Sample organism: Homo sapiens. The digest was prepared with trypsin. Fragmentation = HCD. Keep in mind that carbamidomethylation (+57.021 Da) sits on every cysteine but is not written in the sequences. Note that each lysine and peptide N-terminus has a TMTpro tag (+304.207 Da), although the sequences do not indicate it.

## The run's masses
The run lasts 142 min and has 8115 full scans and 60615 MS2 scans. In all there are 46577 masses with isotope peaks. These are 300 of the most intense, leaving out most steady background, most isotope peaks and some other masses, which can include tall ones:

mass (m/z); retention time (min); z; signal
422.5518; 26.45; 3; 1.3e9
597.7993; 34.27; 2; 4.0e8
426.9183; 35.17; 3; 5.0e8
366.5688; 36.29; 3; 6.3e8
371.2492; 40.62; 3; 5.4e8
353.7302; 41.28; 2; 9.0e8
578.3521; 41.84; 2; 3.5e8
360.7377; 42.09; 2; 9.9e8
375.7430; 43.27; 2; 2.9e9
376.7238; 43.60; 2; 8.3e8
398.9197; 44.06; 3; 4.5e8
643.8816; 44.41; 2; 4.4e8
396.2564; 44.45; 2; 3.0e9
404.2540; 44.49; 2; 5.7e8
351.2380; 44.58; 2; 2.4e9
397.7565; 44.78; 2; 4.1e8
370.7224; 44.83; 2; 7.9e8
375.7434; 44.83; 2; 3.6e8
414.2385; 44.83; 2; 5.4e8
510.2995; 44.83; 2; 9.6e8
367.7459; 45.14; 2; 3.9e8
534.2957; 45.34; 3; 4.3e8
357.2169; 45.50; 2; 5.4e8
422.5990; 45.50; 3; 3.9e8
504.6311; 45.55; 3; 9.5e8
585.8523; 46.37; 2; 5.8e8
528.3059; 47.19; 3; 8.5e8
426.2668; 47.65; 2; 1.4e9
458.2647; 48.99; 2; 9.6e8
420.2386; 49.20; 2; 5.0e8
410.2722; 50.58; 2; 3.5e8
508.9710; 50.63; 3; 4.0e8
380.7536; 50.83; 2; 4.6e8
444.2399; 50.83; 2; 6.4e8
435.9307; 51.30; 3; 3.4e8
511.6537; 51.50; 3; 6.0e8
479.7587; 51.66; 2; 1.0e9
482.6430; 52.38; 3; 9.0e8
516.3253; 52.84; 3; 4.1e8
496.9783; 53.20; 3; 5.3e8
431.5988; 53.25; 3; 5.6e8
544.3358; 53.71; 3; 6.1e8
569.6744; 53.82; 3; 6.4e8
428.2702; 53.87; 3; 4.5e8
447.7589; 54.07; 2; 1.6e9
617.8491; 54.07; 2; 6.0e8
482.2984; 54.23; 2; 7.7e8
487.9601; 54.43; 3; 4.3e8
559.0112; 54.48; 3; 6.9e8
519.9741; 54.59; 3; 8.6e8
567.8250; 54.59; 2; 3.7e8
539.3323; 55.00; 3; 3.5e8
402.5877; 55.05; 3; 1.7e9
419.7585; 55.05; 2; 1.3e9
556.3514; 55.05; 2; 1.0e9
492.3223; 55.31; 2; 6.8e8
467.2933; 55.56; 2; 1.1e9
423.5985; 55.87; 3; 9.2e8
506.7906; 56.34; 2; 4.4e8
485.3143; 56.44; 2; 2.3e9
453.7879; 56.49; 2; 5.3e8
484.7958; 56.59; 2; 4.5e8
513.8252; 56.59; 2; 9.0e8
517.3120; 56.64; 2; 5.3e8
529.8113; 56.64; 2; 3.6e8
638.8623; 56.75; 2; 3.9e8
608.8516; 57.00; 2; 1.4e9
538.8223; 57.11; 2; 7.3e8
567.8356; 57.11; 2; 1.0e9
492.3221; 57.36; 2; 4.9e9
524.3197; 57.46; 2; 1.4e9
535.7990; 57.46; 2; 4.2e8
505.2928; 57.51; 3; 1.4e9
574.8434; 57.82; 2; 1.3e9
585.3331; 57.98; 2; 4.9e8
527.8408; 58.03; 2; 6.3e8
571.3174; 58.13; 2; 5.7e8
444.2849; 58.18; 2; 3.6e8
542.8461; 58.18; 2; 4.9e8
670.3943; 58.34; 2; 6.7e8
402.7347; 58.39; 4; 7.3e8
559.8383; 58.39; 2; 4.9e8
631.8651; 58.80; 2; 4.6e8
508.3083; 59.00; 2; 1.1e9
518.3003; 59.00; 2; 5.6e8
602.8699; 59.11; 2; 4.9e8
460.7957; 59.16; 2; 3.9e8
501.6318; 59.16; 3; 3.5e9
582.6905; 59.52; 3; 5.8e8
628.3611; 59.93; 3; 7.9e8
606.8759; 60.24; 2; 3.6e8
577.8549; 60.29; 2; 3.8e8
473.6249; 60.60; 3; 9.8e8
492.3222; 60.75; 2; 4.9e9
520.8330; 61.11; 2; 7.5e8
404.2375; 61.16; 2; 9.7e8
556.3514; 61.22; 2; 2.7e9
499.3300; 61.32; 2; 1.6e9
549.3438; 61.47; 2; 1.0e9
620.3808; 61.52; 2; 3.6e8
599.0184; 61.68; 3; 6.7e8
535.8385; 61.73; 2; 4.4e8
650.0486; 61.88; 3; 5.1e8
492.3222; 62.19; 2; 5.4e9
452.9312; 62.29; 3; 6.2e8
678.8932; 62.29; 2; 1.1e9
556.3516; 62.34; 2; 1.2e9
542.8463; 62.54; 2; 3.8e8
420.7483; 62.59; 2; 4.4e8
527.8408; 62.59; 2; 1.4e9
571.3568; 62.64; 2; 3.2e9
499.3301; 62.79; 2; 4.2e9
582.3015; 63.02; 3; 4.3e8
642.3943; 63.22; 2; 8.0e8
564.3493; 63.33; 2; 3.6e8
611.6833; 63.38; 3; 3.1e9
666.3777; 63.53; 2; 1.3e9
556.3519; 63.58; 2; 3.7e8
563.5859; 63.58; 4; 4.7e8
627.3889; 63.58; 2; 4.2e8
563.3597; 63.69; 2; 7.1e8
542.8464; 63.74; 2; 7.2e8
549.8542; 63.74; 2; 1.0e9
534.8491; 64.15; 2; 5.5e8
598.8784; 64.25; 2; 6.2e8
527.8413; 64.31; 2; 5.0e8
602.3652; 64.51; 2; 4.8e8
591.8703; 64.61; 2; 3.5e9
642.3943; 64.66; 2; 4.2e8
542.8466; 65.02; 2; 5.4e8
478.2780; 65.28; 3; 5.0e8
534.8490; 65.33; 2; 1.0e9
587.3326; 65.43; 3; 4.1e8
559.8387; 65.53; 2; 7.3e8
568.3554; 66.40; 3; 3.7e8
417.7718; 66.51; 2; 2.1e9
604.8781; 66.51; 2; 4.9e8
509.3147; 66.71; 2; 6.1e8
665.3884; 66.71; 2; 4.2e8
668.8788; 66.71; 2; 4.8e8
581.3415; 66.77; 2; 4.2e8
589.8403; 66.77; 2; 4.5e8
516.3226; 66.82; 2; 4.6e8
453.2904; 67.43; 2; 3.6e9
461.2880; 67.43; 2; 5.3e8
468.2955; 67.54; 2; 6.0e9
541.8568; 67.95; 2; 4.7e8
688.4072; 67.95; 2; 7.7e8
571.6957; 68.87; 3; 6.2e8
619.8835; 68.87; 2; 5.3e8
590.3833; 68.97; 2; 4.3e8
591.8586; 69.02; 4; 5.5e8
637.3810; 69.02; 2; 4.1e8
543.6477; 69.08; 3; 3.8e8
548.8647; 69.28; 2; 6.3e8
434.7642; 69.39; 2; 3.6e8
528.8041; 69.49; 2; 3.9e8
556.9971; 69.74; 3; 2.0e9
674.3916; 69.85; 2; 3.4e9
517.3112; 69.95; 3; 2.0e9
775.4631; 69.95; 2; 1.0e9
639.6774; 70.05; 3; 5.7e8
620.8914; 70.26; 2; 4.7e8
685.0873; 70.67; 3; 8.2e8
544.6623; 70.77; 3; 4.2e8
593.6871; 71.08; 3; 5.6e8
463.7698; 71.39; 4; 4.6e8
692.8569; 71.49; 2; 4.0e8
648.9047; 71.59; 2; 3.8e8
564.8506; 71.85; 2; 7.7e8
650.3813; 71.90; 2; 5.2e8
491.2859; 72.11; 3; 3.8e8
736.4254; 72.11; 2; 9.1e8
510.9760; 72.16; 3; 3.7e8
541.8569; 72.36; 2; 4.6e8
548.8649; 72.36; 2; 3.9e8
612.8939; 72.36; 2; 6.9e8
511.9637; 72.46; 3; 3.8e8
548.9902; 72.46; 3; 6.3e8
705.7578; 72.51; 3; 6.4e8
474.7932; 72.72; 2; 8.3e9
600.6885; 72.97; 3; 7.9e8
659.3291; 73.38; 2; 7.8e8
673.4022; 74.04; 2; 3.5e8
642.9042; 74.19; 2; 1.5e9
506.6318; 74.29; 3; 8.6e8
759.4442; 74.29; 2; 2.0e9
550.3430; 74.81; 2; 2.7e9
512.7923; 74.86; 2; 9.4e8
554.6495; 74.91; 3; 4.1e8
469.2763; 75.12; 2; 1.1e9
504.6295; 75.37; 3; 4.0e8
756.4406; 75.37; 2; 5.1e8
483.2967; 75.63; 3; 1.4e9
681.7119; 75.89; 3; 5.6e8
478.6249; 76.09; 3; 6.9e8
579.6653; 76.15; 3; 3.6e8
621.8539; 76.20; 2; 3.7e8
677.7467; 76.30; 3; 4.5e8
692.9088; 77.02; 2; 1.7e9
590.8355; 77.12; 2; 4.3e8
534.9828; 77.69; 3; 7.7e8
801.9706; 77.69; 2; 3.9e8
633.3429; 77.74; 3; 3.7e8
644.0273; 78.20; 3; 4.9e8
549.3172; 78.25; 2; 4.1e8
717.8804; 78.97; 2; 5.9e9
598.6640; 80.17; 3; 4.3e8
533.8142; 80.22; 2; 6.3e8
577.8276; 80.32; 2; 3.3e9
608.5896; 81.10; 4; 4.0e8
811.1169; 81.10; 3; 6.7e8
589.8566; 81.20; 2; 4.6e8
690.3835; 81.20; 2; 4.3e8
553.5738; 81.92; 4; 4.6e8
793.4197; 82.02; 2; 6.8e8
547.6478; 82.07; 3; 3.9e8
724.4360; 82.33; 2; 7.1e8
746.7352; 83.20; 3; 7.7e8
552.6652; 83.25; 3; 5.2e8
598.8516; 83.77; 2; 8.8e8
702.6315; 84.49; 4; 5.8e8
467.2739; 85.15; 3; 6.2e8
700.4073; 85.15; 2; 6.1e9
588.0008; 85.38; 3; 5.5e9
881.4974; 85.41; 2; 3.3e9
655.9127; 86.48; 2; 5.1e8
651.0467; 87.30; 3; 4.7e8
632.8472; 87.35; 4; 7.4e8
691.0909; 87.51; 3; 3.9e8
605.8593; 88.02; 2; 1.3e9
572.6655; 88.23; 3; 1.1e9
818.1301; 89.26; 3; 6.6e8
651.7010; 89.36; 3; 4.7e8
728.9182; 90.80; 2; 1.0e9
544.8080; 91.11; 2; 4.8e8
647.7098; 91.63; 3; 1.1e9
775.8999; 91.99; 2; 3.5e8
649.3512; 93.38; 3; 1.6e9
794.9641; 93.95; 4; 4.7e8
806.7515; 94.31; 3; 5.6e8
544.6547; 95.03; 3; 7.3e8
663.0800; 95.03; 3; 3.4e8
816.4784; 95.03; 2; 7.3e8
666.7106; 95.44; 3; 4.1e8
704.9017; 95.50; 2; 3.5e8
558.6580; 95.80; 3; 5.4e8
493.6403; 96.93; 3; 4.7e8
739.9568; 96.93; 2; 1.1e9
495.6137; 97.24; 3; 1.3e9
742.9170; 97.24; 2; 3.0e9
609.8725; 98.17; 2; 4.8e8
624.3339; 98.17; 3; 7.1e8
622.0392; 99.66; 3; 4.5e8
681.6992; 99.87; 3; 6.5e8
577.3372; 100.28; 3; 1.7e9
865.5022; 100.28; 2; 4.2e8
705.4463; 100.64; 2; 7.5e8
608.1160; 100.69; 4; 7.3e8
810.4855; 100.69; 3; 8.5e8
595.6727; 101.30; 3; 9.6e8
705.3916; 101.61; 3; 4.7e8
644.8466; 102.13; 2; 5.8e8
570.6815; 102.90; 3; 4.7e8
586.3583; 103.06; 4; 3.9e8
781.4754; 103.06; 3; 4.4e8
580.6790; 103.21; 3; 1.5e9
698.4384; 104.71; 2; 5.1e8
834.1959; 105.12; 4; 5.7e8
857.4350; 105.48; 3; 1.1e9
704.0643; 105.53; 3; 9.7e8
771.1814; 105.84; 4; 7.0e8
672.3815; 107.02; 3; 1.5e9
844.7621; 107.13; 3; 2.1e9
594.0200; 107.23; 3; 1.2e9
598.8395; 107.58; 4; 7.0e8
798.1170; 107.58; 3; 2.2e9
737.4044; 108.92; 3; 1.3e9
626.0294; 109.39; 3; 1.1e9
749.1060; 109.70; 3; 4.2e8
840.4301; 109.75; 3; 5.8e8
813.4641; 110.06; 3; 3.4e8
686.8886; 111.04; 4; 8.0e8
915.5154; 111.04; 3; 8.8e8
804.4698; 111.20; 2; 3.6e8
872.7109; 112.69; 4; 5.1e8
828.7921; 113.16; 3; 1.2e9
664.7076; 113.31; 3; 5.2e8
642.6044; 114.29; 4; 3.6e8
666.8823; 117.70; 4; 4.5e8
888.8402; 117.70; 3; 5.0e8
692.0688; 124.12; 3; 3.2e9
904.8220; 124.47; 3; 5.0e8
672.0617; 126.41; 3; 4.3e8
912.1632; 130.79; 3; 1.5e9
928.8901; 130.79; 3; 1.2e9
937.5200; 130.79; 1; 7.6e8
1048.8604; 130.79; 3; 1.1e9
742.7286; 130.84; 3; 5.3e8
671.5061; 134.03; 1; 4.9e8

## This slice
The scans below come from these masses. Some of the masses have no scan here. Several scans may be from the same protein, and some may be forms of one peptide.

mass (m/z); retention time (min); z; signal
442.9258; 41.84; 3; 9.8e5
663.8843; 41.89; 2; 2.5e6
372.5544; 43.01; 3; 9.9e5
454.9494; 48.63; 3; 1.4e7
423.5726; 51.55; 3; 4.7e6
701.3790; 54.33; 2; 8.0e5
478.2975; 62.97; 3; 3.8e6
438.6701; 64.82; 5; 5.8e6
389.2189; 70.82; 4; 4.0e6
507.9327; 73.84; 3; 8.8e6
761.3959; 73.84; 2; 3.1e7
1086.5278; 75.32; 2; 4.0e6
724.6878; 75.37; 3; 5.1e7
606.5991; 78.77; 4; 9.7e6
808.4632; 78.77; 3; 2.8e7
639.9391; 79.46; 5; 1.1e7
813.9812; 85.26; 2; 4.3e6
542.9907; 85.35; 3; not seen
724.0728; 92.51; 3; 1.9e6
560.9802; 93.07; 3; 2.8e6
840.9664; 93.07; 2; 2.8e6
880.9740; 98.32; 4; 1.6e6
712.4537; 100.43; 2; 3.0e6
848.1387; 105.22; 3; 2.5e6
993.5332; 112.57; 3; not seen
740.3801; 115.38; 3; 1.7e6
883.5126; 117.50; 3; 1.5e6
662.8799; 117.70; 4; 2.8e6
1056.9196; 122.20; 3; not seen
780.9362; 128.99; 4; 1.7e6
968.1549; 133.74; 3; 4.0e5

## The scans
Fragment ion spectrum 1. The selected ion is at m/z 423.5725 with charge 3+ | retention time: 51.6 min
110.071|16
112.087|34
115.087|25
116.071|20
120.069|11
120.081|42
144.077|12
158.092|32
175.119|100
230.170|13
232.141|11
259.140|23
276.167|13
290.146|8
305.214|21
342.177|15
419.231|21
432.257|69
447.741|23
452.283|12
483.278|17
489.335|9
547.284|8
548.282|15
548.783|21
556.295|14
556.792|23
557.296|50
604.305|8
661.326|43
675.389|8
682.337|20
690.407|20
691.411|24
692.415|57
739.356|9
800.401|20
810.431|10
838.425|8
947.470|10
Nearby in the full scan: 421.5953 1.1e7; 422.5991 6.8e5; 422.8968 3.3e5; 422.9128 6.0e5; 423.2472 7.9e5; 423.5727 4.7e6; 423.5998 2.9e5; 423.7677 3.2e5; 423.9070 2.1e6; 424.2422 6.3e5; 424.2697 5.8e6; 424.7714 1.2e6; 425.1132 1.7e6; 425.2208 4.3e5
Annotated peaks:
y1 +R 175.12
y2 +T 276.17
y4 +GV 432.26
y5 +D 547.28
y6 +G 604.31
y7 +G 661.33
b1 +F 452.28
b5++ 419.23
b6++ +G 447.74
y1-NH3 158.09
y2-NH3 259.14
y8-NH3 800.40
imm R-NH3 112.09
imm F 120.08
intact tag 305.21
Call: FRGGDGVTR
Match confidence: 99%
Other candidates: n/a
From: 5-oxoprolinase (OPLAH, O14841)

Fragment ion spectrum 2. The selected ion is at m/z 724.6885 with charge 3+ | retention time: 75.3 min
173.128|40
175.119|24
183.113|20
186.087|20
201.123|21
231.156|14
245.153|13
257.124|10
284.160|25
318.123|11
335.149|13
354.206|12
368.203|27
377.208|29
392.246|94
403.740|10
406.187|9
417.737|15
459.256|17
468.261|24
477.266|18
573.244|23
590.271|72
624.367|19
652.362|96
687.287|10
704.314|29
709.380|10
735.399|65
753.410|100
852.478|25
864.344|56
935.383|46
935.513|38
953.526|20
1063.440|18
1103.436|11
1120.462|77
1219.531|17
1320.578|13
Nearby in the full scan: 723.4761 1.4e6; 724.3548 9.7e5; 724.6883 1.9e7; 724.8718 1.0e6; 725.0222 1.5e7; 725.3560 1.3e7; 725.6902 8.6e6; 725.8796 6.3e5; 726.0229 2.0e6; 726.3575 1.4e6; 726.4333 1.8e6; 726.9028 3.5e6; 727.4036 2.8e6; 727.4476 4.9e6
Annotated peaks:
y1 +R 175.12
y2 +C 335.15
y3 +A 406.19
y5 +PS 590.27
y6 +N 704.31
y7 +C 864.34
y8 +A 935.38
y9 +Q 1063.44
y10 +G 1120.46
y11 +V 1219.53
y12 +T 1320.58
b1 +S 392.25
b3 +PY 652.36
b4 +T 753.41
b5 +V 852.48
b6 +T 953.53
y2-NH3 318.12
y5-NH3 573.24
y6-NH3 687.29
y10-NH3 1103.44
b4-H2O 735.40
b6-H2O 935.51
a3 624.37
internal TV-CO 173.13
internal TV-H2O 183.11
internal GQ 186.09
internal TV 201.12
internal GQA 257.12
Call: SPYTVTVGQACNPSACR
Match confidence: 99%
Other candidates: n/a
From: Filamin-A (FLNA, P21333)

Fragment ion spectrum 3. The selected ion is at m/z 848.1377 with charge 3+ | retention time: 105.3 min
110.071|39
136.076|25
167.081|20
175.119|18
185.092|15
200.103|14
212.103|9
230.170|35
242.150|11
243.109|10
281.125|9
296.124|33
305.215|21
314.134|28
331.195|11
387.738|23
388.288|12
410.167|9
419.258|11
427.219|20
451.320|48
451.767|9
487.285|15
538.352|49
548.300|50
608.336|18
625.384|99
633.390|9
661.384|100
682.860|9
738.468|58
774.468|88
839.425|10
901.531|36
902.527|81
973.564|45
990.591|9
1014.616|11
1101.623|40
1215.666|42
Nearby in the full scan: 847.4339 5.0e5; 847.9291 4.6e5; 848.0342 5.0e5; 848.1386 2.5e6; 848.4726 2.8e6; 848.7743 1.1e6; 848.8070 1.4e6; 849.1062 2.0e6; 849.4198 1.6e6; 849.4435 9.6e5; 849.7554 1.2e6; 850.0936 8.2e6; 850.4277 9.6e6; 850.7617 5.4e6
Annotated peaks:
y1 +K 451.32
y2 +S 538.35
y3 +S 625.38
y4 +L 738.47
y5 +Y 901.53
y6 +L 1014.62
b1 +N 419.26
b2 +E 548.30
b3 +L 661.38
b4 +L 774.47
b5 +Q 902.53
b6 +A 973.56
b7 +Q 1101.62
b8 +N 1215.67
a3 633.39
internal PS-H2O 167.08
internal PS 185.09
internal QA 200.10
internal NP 212.10
internal LQ 242.15
internal QN 243.11
internal PSE-H2O 296.12
internal PSE 314.13
internal PSEL 427.22
imm Y 136.08
intact tag 305.22
Call: NELLQAQNPSELYLSSK
Match confidence: 99%
Other candidates: n/a
From: BAG family molecular chaperone regulator 5 (BAG5, Q9UL15)

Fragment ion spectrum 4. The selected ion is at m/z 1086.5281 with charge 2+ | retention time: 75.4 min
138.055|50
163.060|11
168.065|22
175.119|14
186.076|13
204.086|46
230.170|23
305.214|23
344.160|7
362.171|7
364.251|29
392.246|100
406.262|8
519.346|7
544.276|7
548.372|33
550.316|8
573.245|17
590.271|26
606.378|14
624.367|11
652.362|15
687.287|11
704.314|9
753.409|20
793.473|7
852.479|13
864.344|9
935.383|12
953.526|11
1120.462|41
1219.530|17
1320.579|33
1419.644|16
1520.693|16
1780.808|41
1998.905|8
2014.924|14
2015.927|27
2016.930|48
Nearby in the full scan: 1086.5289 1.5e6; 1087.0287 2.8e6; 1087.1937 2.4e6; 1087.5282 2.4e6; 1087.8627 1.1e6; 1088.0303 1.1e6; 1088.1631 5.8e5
Same neutral mass as scan 2, in a different charge state and at about the same time. The peaks in common include that scan's y1, y5, y6, y7, y8, y10, y11 and y12.
Annotated peaks:
y1 +R 175.12
y5 590.27
y6 +N 704.31
y7 +C 864.34
y8 +A 935.38
y10 +GQ 1120.46
y11 +V 1219.53
y12 +T 1320.58
y13 +V 1419.64
y14 +T 1520.69
y16 +PY 1780.81
b1 +S 392.25
b3 +PY 652.36
b4 +T 753.41
b5 +V 852.48
b6 +T 953.53
y5-NH3 573.25
y6-NH3 687.29
a1 364.25
a3 624.37
internal PYT-H2O 344.16
internal PYT 362.17
intact tag 305.21
Call: SPYTVTVGQACNPSACR
Match confidence: 99%
Other candidates: n/a
From: Filamin-A (FLNA, P21333)

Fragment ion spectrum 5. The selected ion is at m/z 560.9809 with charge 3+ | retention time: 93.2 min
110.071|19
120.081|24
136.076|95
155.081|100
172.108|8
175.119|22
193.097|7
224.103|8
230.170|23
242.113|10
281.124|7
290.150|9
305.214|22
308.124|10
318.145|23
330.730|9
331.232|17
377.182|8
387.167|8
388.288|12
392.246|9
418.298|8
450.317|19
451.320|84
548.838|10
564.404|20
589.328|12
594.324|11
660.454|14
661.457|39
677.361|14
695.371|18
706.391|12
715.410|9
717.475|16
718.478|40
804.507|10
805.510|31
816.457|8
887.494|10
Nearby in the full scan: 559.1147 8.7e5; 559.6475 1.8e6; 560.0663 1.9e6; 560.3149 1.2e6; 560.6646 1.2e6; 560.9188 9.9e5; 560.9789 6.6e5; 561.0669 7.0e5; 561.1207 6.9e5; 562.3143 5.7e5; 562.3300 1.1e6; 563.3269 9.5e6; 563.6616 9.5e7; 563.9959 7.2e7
Annotated peaks:
y1 +R 175.12
y6 715.41
y7 +T 816.46
y8 +A 887.49
b3 +MGT 594.32
b4 +T 695.37
b4-H2O 677.36
intact tag 305.21
Call: MGTTVATNALLER
Match confidence: 90%
Other candidates: n/a
From: 5-oxoprolinase (OPLAH, O14841)

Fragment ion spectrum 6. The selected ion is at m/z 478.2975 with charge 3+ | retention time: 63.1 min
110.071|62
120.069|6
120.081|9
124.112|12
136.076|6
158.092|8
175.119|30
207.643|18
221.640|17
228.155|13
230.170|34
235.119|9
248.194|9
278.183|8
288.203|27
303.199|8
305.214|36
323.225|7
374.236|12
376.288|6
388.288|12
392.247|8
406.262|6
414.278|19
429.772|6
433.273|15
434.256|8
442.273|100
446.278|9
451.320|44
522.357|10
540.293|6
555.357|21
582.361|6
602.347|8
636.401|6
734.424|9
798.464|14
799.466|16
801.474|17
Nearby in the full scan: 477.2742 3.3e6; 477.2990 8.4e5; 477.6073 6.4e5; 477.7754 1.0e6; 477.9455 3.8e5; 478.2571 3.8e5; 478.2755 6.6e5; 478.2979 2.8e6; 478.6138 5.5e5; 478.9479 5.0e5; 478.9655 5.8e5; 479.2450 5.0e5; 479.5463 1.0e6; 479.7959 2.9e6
Annotated peaks:
y1 +K 451.32
y2 +A 522.36
y3 +N 636.40
b1 +H 442.27
b1++ 221.64
b2 +I 555.36
b2++ 278.18
a1 414.28
imm H 110.07
intact tag 305.21
Call: HIIENAK
Match confidence: 80%
Other candidates: HLLENAK, probability 10%
From: SWI/SNF-related matrix-associated actin-dependent regulator of chromatin subfamily A member 4 (SMARCA4, P51532) (or a close relative)

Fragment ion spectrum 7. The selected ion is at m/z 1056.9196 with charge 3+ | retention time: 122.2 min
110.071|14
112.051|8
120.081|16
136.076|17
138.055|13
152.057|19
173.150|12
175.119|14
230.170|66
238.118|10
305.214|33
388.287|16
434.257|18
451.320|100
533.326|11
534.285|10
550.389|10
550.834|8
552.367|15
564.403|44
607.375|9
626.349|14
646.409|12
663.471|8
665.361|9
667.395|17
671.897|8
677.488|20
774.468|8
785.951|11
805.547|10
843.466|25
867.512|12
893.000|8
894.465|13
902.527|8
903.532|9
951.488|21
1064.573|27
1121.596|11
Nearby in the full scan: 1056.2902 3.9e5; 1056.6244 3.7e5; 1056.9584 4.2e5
Annotated peaks:
y1 +K 451.32
y2 +T 552.37
y3 +D 667.40
y5 +TV 867.51
y5++ 434.26
b3 +CTV 665.36
b6 +TGA 894.47
b7 +G 951.49
b8 +I 1064.57
b9 +G 1121.60
intact tag 305.21
Call: CTVTGAGIGPTIQIGEETVITVDTK
Match confidence: 90%
Other candidates: SEFKLELDDVTSNM(+15.99)EQIIK picked at isotope +1, probability 5%
From: a variant or close relative of Filamin-A (FLNA, P21333)
Likely co-fragmented peptide: EVLQQLETQKSPEELAALVK, charge 3, m/z 1055.96; its peaks: b2 533.33, y2 550.39, b3 646.41, y3 663.47, b4 774.47, y5 805.55, b5 902.53

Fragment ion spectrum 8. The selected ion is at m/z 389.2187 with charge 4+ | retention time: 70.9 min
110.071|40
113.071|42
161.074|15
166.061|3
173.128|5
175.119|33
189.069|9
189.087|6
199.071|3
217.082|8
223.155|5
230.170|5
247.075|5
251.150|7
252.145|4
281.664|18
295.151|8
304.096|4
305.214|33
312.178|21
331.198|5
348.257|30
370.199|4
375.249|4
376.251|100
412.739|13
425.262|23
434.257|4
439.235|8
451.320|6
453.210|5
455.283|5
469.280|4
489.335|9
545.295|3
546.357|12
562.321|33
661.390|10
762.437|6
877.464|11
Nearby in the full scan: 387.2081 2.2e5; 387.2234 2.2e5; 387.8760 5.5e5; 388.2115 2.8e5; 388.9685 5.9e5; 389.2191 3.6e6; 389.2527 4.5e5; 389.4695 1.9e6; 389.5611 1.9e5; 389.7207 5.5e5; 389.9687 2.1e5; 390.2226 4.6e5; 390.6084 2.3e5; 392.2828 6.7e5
Annotated peaks:
y1 +R 175.12
y2 +H 312.18
y3 +I 425.26
y4 +H 562.32
y4++ 281.66
y5 +V 661.39
y5++ 331.20
y6 +T 762.44
y7 +D 877.46
y7++ 439.24
b1 +A 376.25
b2 +L 489.34
b3 +G 546.36
y2-NH3 295.15
y4-NH3 545.30
a1 348.26
internal GM-CO 161.07
internal GM 189.07
internal DT-CO 189.09
internal DT-H2O 199.07
internal DT 217.08
internal HI-CO 223.16
internal MD 247.08
internal HI 251.15
internal GMD 304.10
internal DTVH 453.21
imm H 110.07
intact tag 305.21
Call: ALGMDTVHIHR
Match confidence: 99%
Other candidates: n/a
From: 5-oxoprolinase (OPLAH, O14841)

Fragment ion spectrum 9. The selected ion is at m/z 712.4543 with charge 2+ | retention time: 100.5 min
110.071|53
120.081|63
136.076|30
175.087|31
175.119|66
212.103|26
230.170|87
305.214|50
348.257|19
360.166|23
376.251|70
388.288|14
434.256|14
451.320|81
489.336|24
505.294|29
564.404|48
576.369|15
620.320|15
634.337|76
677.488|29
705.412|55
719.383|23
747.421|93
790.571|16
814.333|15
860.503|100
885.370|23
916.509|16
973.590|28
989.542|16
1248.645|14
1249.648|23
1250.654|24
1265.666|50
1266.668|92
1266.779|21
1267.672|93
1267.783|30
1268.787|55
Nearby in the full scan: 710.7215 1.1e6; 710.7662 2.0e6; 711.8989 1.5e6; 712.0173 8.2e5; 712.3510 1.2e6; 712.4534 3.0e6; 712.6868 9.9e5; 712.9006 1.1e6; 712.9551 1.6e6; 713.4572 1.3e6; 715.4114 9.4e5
Annotated peaks:
y1 +K 451.32
y2 +L 564.40
y3 +L 677.49
y4 +L 790.57
b1 +A 376.25
b2 +E 505.29
b3 +E 634.34
b4 +L 747.42
b5 +L 860.50
b6 +L 973.59
a1 348.26
intact tag 305.21
Call: AEELLLK
Match confidence: 70%
Other candidates: AEELILK, probability 15%; AEEILIK, probability 15%
From: Caspase-6 (CASP6, P55212) (or a close relative)
Likely co-fragmented peptide: AISEPNFSVAYANMCR, charge 3, m/z 712.02; its peaks: y1 175.12, b2 489.34, b3 576.37, b4 705.41, y6 814.33, y7 885.37, b6 916.51

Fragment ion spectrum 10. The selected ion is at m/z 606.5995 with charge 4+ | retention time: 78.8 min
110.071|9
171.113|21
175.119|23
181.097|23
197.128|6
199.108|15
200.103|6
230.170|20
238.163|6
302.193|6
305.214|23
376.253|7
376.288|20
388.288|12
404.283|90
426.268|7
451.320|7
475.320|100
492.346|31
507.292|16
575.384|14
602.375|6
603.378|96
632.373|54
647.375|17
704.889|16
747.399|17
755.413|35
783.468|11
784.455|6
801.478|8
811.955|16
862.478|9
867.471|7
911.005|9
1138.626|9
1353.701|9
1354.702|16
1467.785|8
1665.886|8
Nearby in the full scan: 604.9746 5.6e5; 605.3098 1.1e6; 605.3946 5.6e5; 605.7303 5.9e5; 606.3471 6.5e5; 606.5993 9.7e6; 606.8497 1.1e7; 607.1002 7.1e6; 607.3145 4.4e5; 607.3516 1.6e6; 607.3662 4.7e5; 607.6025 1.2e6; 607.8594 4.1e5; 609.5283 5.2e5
Annotated peaks:
y1 +R 175.12
y6 632.37
y7 +D 747.40
y9++ +NK 647.38
y10++ +D 704.89
y11++ +T 755.41
y12++ +I 811.96
y13++ +T 862.48
y14++ +P 911.01
b1 +V 404.28
b2 +A 475.32
b3 +Q 603.38
b5 +PT 801.48
b5-H2O 783.47
b5-NH3 784.46
a1 376.29
a3 575.38
internal PT-CO 171.11
internal PT-H2O 181.10
internal PT 199.11
internal AQ 200.10
intact tag 305.21
Call: VAQPTITDNKDGTVTVR
Match confidence: 99%
Other candidates: n/a
From: Filamin-A (FLNA, P21333)

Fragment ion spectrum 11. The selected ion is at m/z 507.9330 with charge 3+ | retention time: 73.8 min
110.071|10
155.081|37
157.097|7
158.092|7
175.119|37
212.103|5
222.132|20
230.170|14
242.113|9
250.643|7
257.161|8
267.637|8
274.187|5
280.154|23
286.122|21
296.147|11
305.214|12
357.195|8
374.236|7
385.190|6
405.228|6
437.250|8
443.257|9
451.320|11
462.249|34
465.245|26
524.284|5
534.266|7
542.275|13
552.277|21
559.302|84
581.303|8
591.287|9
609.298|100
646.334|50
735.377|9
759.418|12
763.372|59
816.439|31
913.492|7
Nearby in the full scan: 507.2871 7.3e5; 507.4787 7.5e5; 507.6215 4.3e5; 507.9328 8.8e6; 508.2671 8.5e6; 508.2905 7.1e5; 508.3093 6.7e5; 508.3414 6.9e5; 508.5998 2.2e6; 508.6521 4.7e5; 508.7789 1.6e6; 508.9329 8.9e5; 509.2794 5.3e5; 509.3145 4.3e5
Annotated peaks:
y1 +R 175.12
y2 +V 274.19
y3 +M 405.23
y4 +G 462.25
y5 +P 559.30
y5++ 280.15
y6 +S 646.33
y7 +L 759.42
y8 +G 816.44
y9 +P 913.49
b1 +C 465.25
b2 +S 552.28
b3 +G 609.30
b5 +PG 763.37
y1-NH3 158.09
y2-NH3 257.16
y5-NH3 542.28
b2-H2O 534.27
b3-H2O 591.29
a1 437.25
a2 524.28
a3 581.30
a5 735.38
internal GP 155.08
internal GPG 212.10
internal SGP 242.11
internal PGM 286.12
internal PGMV 385.19
intact tag 305.21
Call: CSGPGLSPGMVR
Match confidence: 99%
Other candidates: n/a
From: Filamin-A (FLNA, P21333)

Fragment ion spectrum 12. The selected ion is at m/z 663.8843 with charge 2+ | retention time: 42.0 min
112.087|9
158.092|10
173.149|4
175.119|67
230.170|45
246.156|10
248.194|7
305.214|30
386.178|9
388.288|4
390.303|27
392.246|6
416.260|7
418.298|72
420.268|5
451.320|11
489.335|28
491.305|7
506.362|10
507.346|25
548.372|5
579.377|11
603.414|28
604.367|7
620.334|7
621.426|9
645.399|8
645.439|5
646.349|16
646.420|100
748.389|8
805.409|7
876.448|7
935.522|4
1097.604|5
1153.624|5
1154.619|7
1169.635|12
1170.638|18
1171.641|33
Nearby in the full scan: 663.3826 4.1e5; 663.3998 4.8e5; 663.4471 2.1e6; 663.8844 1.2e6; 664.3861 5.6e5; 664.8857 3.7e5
Annotated peaks:
y1 +K 451.32
y3 +GA 579.38
y7 935.52
b1 +S 392.25
b4 +GGN 620.33
b5 +Q 748.39
b6 +G 805.41
b7 +A 876.45
intact tag 305.21
Call: SGGNQGAK
Match confidence: 90%
Other candidates: n/a
From: Diacylglycerol kinase zeta (DGKZ, Q13574)

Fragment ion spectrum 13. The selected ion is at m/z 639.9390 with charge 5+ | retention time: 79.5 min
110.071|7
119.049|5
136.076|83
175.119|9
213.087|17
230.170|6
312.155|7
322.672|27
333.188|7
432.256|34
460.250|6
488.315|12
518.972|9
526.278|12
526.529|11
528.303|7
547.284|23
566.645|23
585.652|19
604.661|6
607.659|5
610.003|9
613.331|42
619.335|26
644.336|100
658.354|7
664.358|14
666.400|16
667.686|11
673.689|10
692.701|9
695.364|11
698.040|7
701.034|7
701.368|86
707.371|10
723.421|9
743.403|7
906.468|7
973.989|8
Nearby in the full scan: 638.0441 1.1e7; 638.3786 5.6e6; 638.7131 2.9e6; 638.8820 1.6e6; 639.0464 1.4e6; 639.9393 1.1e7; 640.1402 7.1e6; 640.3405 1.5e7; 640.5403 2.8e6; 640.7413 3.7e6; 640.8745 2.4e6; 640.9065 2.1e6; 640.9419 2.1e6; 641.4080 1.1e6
Annotated peaks:
y1 +R 175.12
y3 +TG 333.19
y4 +V 432.26
y5 +D 547.28
y6 +P 644.34
y6++ 322.67
y7 +V 743.40
y8 +Y 906.47
b3++ +KTH 488.32
b6++ +IQD 666.40
b7++ +N 723.42
b8+++ +H 528.30
b9+++ +D 566.65
b10+++ +G 585.65
b11+++ +T 619.34
b12+++ +Y 673.69
b13+++ +T 707.37
internal PD 213.09
internal VPD 312.16
imm H 110.07
imm Y 136.08
Call: KTHIQDNHDGTYTVAYVPDVTGR
Match confidence: 99%
Other candidates: n/a
From: Filamin-A (FLNA, P21333)

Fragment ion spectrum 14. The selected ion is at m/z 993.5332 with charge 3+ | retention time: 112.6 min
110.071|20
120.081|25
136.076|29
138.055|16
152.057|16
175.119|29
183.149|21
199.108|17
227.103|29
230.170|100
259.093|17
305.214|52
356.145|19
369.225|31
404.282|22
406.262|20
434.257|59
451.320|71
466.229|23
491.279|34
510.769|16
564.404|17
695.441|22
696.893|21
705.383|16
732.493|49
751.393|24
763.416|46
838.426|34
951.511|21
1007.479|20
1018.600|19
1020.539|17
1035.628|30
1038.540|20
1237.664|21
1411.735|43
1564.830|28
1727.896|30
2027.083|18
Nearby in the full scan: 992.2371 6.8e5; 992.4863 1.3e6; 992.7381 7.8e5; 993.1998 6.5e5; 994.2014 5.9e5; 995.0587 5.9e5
Annotated peaks:
y1 +K 451.32
y3 +PF 695.44
y6 +PRS 1035.63
y9++ +EEV 696.89
y11 +GD 1564.83
y12 +Y 1727.90
y15 +SVL 2027.08
b1 +E 434.26
b2 +G 491.28
b4 +PY 751.39
b5 +S 838.43
b6 +I 951.51
b7 +S 1038.54
y6-NH3 1018.60
b7-H2O 1020.54
a1 406.26
internal EE 259.09
imm F 120.08
imm Y 136.08
intact tag 305.21
Call: EGPYSISVLYGDEEVPRSPFK picked at isotope +1
Match confidence: 99%
Other candidates: n/a
From: Filamin-A (FLNA, P21333)

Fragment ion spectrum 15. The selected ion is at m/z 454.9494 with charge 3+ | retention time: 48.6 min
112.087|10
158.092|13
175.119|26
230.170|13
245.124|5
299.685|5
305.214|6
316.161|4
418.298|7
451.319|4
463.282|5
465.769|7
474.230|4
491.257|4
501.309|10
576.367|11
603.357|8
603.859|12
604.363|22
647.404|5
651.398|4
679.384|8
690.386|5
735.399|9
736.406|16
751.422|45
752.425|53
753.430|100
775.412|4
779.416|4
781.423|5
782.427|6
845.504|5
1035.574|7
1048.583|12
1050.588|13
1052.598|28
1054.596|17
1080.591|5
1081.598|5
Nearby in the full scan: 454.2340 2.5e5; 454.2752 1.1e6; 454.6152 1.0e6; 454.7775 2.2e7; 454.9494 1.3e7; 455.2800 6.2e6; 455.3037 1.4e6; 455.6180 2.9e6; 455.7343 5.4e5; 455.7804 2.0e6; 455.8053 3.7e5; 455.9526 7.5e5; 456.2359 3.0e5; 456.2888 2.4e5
Annotated peaks:
y1 +K 451.32
y3 +AE 651.40
y5 +PP 845.50
y6++ +R 501.31
b3-NH3++ 299.69
imm R-NH3 112.09
intact tag 305.21
Call: GRPPAEK
Match confidence: 90%
Other candidates: n/a
From: SWI/SNF-related matrix-associated actin-dependent regulator of chromatin subfamily A member 4 (SMARCA4, P51532) (or a close relative)

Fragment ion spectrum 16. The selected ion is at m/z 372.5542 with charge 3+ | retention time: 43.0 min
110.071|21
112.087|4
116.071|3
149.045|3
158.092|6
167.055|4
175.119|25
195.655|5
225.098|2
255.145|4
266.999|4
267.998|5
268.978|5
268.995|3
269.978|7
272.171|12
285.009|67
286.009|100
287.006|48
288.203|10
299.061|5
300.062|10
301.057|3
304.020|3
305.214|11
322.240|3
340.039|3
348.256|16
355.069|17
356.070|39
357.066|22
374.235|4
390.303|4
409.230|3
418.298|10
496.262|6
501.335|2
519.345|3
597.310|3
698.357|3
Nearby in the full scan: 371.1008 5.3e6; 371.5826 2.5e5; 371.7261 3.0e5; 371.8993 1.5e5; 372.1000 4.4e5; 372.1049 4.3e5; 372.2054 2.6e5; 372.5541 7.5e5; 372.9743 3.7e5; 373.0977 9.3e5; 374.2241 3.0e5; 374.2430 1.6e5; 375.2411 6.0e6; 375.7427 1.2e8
Annotated peaks:
y1 +R 175.12
y2 +P 272.17
y3 +H 409.23
y4 +S 496.26
y5 +T 597.31
y6 +T 698.36
b1 +I 418.30
b2 +T 519.35
y1-NH3 158.09
y2-NH3 255.15
b2-H2O 501.34
a1 390.30
imm H 110.07
imm R-NH3 112.09
intact tag 305.21
Call: ITTSHPR
Match confidence: 99%
Other candidates: n/a
From: Kinesin-like protein KIFC1 (KIFC1, Q9BW19)

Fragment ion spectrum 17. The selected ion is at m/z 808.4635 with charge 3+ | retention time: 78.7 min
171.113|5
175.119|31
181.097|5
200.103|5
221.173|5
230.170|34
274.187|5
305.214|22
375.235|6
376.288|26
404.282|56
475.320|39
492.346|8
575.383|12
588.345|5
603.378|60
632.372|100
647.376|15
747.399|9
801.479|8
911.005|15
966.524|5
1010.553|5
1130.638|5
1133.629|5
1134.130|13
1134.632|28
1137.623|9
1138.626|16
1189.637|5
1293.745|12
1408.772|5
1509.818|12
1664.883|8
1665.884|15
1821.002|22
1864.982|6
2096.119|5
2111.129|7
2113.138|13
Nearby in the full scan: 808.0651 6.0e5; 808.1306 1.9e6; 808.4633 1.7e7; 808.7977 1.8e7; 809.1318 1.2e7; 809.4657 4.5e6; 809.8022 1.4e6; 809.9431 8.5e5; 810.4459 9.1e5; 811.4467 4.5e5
The same neutral mass as scan 10, in a different charge state and at about the same time. The peaks in common include that scan's b2, b3, b5, y1, y6, y7, y9++ and y14++.
Annotated peaks:
y1 +R 175.12
y2 +V 274.19
y3 +T 375.24
y6 +GTV 632.37
y7 +D 747.40
y9 +NK 1293.75
y9++ 647.38
y10 +D 1408.77
y11 +T 1509.82
y14 +PTI 1821.00
y14++ 911.01
y16++ +AQ 1010.55
b1 +V 404.28
b2 +A 475.32
b3 +Q 603.38
b5 +PT 801.48
b8 +ITD 1130.64
a1 376.29
a3 575.38
internal AQ 200.10
intact tag 305.21
Call: VAQPTITDNKDGTVTVR
Match confidence: 99%
Other candidates: n/a
From: Filamin-A (FLNA, P21333)

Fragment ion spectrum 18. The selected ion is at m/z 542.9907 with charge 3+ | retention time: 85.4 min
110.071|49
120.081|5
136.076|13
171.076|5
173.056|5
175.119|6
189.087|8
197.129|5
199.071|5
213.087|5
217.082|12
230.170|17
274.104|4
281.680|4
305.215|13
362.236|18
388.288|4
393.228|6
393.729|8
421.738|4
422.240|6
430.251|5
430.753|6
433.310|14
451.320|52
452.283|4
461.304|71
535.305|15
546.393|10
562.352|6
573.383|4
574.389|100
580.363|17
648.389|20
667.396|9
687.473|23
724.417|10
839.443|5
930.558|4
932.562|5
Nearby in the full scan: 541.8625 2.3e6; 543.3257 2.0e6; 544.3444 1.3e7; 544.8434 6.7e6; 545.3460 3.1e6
Annotated peaks:
y1 +K 451.32
y2 +E 580.36
y3 +S 667.40
y4 +G 724.42
y5 +D 839.44
b1 +G 362.24
b2 +V 461.30
b3 +L 574.39
b4 +L 687.47
y2-H2O 562.35
y2-H2O++ 281.68
a2 433.31
a3 546.39
internal DG 173.06
internal TD-CO 189.09
internal TD-H2O 199.07
internal TD 217.08
internal TDG 274.10
intact tag 305.22
Call: GVLLTDGSEK
Match confidence: 99%
Other candidates: n/a
From: SWI/SNF-related matrix-associated actin-dependent regulator of chromatin subfamily A member 4 (SMARCA4, P51532)

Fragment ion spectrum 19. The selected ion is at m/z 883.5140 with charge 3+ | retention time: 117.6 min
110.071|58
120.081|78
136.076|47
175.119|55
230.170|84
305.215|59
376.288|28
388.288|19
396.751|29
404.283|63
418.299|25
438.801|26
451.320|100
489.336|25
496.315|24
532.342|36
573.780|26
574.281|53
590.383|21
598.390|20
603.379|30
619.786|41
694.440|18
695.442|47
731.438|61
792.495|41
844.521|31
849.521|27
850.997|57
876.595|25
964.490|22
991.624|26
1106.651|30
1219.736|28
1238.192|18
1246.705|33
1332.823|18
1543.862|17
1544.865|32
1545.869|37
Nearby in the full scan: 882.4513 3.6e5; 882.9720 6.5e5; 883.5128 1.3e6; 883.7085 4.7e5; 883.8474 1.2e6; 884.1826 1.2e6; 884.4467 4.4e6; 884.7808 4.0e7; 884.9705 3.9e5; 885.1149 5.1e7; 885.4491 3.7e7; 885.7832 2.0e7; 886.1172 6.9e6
Annotated peaks:
y1 +R 175.12
y5 876.60
y5++ 438.80
y6 +D 991.62
y6++ 496.32
y7 +D 1106.65
y8 +L 1219.74
y9 +L 1332.82
b1 +V 404.28
b2 +Q 532.34
b3 +A 603.38
b4 +Q 731.44
b5 +L 844.52
a1 376.29
intact tag 305.22
Call: VQAQLNTEQLLDDVVAKR
Match confidence: 99%
Other candidates: n/a
From: UAP56-interacting factor (FYTTD1, Q96QD9)

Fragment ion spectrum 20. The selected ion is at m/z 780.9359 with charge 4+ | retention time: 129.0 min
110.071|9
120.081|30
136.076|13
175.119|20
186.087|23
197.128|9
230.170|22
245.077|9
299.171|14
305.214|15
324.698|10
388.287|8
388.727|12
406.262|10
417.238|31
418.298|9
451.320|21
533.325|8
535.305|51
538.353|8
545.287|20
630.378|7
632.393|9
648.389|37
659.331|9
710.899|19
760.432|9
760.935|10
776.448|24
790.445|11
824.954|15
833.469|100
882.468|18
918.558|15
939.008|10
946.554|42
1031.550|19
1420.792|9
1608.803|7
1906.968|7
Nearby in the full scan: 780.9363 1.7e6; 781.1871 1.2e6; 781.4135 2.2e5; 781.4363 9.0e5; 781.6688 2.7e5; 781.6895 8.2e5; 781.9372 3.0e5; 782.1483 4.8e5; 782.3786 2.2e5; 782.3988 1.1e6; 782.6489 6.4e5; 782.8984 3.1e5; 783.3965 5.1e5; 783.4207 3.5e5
Annotated peaks:
y1 +R 175.12
y4 +PCI 545.29
y5 +N 659.33
y9 1420.79
y9++ 710.90
y10++ +V 760.43
y11++ +E 824.95
y12++ +D 882.47
y13++ +L 939.01
y15++ +GQ 1031.55
b1 +T 406.26
b2 +E 535.31
b3 +L 648.39
b4 +Q 776.45
b5 +G 833.47
b6 +L 946.55
b3-H2O 630.38
a6 918.56
internal QG 186.09
internal DE 245.08
internal LQG 299.17
intact tag 305.21
y10++ isotope 760.94
Call: TELQGLIGQLDEVSLEKNPCIR
Match confidence: 99%
Other candidates: n/a
From: BAG family molecular chaperone regulator 5 (BAG5, Q9UL15)

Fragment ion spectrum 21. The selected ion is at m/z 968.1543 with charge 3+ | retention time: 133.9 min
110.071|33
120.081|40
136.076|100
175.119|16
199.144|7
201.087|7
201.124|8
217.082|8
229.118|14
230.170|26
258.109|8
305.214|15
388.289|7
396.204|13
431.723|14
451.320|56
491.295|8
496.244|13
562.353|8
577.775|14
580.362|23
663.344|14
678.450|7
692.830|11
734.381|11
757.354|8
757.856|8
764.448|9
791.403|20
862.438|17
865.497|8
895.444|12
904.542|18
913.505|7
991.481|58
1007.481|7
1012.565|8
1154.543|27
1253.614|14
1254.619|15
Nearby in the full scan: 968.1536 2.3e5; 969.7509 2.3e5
Annotated peaks: none made
Call: no confident match

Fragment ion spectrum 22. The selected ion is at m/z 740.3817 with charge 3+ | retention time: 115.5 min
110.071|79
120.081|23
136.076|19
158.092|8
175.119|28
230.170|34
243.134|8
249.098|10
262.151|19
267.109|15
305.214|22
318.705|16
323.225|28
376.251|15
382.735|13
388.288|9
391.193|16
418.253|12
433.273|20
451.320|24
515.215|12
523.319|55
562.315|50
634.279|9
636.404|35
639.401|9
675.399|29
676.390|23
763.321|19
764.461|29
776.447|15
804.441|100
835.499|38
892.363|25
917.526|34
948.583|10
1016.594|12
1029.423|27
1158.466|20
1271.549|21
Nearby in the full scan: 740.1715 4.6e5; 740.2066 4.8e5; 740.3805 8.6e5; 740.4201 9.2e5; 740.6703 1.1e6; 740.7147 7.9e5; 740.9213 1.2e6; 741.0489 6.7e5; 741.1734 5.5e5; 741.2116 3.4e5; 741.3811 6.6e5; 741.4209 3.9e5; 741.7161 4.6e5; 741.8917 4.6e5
Annotated peaks:
y1 +R 175.12
y2 +S 262.15
y3 +E 391.19
y5 +QD 634.28
y6 +E 763.32
y7 +E 892.36
y8 +H 1029.42
y8++ 515.22
y9 +E 1158.47
y10 +L 1271.55
b1 +A 376.25
b2 +F 523.32
b3 +L 636.40
b4 +Q 764.46
b5 +A 835.50
b6 +I 948.58
y1-NH3 158.09
internal LE 243.13
internal EH-H2O 249.10
internal EH 267.11
imm H 110.07
imm F 120.08
intact tag 305.21
Call: AFLQAILEHEEQDESR
Match confidence: 99%
Other candidates: n/a
From: SWI/SNF-related matrix-associated actin-dependent regulator of chromatin subfamily A member 4 (SMARCA4, P51532)

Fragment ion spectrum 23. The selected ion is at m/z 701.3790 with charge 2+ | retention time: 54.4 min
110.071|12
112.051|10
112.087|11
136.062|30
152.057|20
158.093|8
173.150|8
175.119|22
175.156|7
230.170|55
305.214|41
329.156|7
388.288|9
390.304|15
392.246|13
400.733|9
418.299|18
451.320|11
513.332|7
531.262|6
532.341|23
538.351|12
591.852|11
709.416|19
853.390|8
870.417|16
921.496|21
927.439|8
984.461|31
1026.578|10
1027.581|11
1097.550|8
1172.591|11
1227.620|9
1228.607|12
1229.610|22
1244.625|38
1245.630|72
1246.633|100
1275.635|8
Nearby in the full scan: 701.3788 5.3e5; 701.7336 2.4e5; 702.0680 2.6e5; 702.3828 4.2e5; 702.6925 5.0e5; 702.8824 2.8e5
Annotated peaks:
y1 +R 175.12
y7 531.26
y12 870.42
y13 +G 927.44
y14 +G 984.46
b1 +L 418.30
b3 +GG 532.34
y1-NH3 158.09
y4-NH3 329.16
y12-NH3 853.39
a1 390.30
imm R-NH3 112.09
intact tag 305.21
Call: LGGPGGGAGGAGGGR
Match confidence: 90%
Other candidates: n/a
From: Nuclear factor of activated T-cells, cytoplasmic 4 (NFATC4, Q14934)

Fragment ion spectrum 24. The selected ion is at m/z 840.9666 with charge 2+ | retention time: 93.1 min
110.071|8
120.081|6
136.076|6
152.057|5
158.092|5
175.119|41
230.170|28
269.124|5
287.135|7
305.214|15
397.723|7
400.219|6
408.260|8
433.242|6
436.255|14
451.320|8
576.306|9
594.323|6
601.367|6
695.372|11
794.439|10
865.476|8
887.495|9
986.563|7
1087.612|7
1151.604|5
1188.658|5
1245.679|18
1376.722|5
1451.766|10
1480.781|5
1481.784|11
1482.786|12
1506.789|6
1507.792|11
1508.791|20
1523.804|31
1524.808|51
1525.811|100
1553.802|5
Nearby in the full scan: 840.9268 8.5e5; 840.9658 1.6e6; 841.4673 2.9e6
Same neutral mass as scan 5, in a different charge state and at about the same time. Recurring here: scan 5's b3, b4, y1 and y8.
Annotated peaks:
y1 +R 175.12
y5 601.37
y8 +ATN 887.50
y9 +V 986.56
y10 +T 1087.61
y11 +T 1188.66
y12 +G 1245.68
b1 +M 436.26
b3 +GT 594.32
b4 +T 695.37
b5 +V 794.44
b6 +A 865.48
b9 +TNA 1151.60
y1-NH3 158.09
y2-NH3 287.14
y3-NH3 400.22
a1 408.26
intact tag 305.21
Call: MGTTVATNALLER
Match confidence: 99%
Other candidates: n/a
From: 5-oxoprolinase (OPLAH, O14841)

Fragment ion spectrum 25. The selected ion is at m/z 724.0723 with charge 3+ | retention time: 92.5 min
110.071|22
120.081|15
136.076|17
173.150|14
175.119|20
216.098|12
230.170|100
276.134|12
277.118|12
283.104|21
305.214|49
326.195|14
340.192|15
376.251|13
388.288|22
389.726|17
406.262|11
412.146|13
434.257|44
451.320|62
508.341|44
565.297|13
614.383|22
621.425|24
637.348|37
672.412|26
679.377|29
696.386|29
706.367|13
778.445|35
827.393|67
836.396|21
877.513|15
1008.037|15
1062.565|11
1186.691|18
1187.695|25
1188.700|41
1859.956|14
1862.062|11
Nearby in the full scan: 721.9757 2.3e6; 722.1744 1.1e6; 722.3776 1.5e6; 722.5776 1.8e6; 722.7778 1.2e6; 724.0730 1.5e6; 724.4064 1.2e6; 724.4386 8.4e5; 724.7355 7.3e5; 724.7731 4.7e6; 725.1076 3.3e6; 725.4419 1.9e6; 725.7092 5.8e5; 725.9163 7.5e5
Annotated peaks:
y1 +K 451.32
y2 +Y 614.38
y6++ 672.41
b1 +E 434.26
b2 +M 565.30
b4 +FD 827.39
a1 406.26
imm F 120.08
imm Y 136.08
intact tag 305.21
Call: EMFDPAEKYK
Match confidence: 99%
Other candidates: n/a
From: Caspase-6 (CASP6, P55212)

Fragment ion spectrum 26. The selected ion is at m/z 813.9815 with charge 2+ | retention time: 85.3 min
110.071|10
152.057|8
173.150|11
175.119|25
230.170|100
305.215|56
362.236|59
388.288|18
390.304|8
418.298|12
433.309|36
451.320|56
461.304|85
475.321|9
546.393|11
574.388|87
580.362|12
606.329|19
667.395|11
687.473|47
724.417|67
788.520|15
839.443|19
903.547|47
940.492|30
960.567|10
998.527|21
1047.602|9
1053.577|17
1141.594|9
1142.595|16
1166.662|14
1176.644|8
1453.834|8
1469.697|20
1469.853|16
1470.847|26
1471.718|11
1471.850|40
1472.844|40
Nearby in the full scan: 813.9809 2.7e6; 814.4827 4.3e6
Same neutral mass as scan 18, in a different charge state and at about the same time. Recurring here: that scan's b2, b3, b4, y1, y2, y3, y4 and y5.
Annotated peaks:
y1 +K 451.32
y2 +E 580.36
y3 +S 667.40
y4 +G 724.42
y5 +D 839.44
y6 +T 940.49
y7 +L 1053.58
y8 +L 1166.66
b1 +G 362.24
b2 +V 461.30
b3 +L 574.39
b4 +L 687.47
b5 +T 788.52
b6 +D 903.55
b7 +G 960.57
b8 +S 1047.60
b9 +E 1176.64
a2 433.31
a3 546.39
intact tag 305.22
Call: GVLLTDGSEK
Match confidence: 99%
Other candidates: n/a
From: SWI/SNF-related matrix-associated actin-dependent regulator of chromatin subfamily A member 4 (SMARCA4, P51532)

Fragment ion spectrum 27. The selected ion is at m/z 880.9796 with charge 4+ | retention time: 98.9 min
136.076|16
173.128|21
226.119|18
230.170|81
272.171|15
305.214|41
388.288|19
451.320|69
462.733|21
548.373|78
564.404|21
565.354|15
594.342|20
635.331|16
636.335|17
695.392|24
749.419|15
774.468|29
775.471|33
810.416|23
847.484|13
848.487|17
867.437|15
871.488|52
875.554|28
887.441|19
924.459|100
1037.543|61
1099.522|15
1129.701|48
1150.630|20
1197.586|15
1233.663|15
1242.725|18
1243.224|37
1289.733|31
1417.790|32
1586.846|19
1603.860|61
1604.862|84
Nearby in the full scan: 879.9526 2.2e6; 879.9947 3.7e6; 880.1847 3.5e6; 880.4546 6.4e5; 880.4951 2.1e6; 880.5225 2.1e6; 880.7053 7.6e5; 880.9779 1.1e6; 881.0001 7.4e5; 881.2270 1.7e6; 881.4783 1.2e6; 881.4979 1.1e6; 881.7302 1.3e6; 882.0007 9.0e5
Annotated peaks:
y2 +PR 272.17
y7 1129.70
y7++ 565.35
y8 +C 1289.73
y9 +Q 1417.79
y13++ 871.49
b3 +TST 594.34
b4 +T 695.39
b5 +N(+0.98) 810.42
b6 +G 867.44
b7 +G 924.46
b8 +I 1037.54
b9 +L 1150.63
b10-H2O 1233.66
internal PGA 226.12
intact tag 305.21
Call: TSTTN(+0.98)GGILTVSIDNPGAVQCPVTQKPR
Match confidence: 90%
Other candidates: n/a
From: UAP56-interacting factor (FYTTD1, Q96QD9)

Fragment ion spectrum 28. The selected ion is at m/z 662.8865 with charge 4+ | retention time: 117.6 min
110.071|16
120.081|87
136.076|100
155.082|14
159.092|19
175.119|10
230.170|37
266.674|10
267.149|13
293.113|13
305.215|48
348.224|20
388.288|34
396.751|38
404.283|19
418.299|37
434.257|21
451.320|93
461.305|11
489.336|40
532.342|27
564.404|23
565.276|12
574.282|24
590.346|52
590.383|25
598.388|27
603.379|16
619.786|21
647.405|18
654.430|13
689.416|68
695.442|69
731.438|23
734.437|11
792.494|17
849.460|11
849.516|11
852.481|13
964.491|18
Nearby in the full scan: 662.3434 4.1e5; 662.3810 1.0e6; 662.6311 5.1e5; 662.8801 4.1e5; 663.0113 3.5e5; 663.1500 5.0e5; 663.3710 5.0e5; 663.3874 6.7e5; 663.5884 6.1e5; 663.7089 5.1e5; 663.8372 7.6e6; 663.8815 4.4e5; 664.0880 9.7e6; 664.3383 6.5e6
The same neutral mass as scan 19, at another charge and at about the same time. The peaks in common include scan 19's b1, b2, b3, b4 and y1.
Annotated peaks:
y1 +R 175.12
b1 +V 404.28
b2 +Q 532.34
b3 +A 603.38
b4 +Q 731.44
intact tag 305.22
Call: VQAQLNTEQLLDDVVAKR
Match confidence: 90%
Other candidates: n/a
From: UAP56-interacting factor (FYTTD1, Q96QD9)
Likely co-fragmented peptide: LATGSDDNCAAFFEGPPFK, charge 4, m/z 663.84; its peaks: y1 451.32, b2 489.34, b3 590.38, y2 598.39, b4 647.41, y3 695.44, b5 734.44, y4 792.49, b6 849.46, y5 849.52, b7 964.49

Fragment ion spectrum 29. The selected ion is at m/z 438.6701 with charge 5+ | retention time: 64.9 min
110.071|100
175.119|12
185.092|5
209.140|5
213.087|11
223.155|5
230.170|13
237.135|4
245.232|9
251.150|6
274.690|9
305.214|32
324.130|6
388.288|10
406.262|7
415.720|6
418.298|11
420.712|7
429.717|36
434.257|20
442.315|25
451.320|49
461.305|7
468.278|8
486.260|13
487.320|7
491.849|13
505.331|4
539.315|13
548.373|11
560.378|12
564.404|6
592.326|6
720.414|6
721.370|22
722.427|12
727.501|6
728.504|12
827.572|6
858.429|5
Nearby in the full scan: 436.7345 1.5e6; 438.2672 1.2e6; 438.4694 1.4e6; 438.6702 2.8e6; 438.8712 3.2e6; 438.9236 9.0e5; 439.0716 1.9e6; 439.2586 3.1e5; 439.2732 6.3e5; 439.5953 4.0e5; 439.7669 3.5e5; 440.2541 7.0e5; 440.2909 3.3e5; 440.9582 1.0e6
Annotated peaks:
y1 +K 451.32
y2++ +K 442.32
y3++ +V 491.85
y4++ +H 560.38
b1 +E 434.26
b3 +TG 592.33
b4 +E 721.37
b5 +H 858.43
b5++ 429.72
b6++ +L 486.26
b5-H2O++ 420.71
a1 406.26
internal VH-CO 209.14
internal HL-CO 223.16
internal VH 237.14
internal HL 251.15
internal GEH 324.13
imm H 110.07
intact tag 305.21
Call: ETGEHLVHVKK
Match confidence: 99%
Other candidates: n/a
From: Filamin-A (FLNA, P21333)

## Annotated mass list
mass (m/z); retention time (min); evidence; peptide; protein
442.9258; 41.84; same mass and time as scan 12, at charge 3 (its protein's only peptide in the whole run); SGGNQGAK; DGKZ (rests on one peptide)
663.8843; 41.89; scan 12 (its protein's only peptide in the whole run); SGGNQGAK; DGKZ (rests on one peptide)
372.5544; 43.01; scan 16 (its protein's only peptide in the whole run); ITTSHPR; KIFC1 (rests on one peptide)
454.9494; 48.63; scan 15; GRPPAEK; SMARCA4 (or a close relative)
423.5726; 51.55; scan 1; FRGGDGVTR; OPLAH
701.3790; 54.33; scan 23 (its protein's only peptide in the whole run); LGGPGGGAGGAGGGR; NFATC4 (rests on one peptide)
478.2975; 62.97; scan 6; HIIENAK (I or L uncertain); SMARCA4 (or a close relative)
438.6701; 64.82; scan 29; ETGEHLVHVKK; FLNA
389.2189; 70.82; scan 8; ALGMDTVHIHR; OPLAH
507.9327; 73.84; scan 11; CSGPGLSPGMVR; FLNA
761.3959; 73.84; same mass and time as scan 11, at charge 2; CSGPGLSPGMVR; FLNA
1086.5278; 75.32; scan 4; SPYTVTVGQACNPSACR; FLNA
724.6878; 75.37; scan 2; SPYTVTVGQACNPSACR; FLNA
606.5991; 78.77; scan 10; VAQPTITDNKDGTVTVR; FLNA
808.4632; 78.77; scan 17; VAQPTITDNKDGTVTVR; FLNA
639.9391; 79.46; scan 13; KTHIQDNHDGTYTVAYVPDVTGR; FLNA
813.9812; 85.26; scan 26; GVLLTDGSEK; SMARCA4
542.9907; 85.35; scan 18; GVLLTDGSEK; SMARCA4
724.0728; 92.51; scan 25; EMFDPAEKYK; CASP6
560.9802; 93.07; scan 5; MGTTVATNALLER; OPLAH
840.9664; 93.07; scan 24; MGTTVATNALLER; OPLAH
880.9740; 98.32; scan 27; TSTTN(+0.98)GGILTVSIDNPGAVQCPVTQKPR; FYTTD1
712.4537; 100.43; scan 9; AEELLLK (I or L uncertain); CASP6 (or a close relative)
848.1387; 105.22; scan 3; NELLQAQNPSELYLSSK; BAG5
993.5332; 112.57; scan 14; EGPYSISVLYGDEEVPRSPFK picked at isotope +1; FLNA
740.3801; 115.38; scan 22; AFLQAILEHEEQDESR; SMARCA4
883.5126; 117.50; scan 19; VQAQLNTEQLLDDVVAKR; FYTTD1
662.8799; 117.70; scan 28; VQAQLNTEQLLDDVVAKR; FYTTD1
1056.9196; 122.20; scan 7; CTVTGAGIGPTIQIGEETVITVDTK; a variant or close relative of FLNA
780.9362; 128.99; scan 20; TELQGLIGQLDEVSLEKNPCIR; BAG5
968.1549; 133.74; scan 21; not assigned; -

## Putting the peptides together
- Scans 1, 5, 8 and 24: 3 peptides of 5-oxoprolinase (OPLAH, O14841). These scans cover residues 79-91, 502-512 and 1174-1182 of its 1288 residues.
- Scans 2, 4, 7, 10, 11, 13, 14, 17 and 29: 7 peptides of Filamin-A (FLNA, P21333) or of its close relatives.
- Scans 3 and 20: 2 peptides of BAG family molecular chaperone regulator 5 (BAG5, Q9UL15). These scans cover residues 291-329 of its 447 residues.
- Scans 6, 15, 18, 22 and 26: 4 peptides of SWI/SNF-related matrix-associated actin-dependent regulator of chromatin subfamily A member 4 (SMARCA4, P51532). These scans cover residues 705-711, 1015-1024, 1245-1260 and 1444-1450 of its 1647 residues. 2 of the peptides could also come from a close relative.
- Scans 9 and 25: 2 peptides of Caspase-6 (CASP6, P55212). These scans cover residues 29-38 and 93-99 of its 293 residues. 1 of the peptides could also come from a close relative.
- Scans 19, 27 and 28: 2 peptides of UAP56-interacting factor (FYTTD1, Q96QD9). These scans cover residues 199-216 and 222-249 of its 318 residues.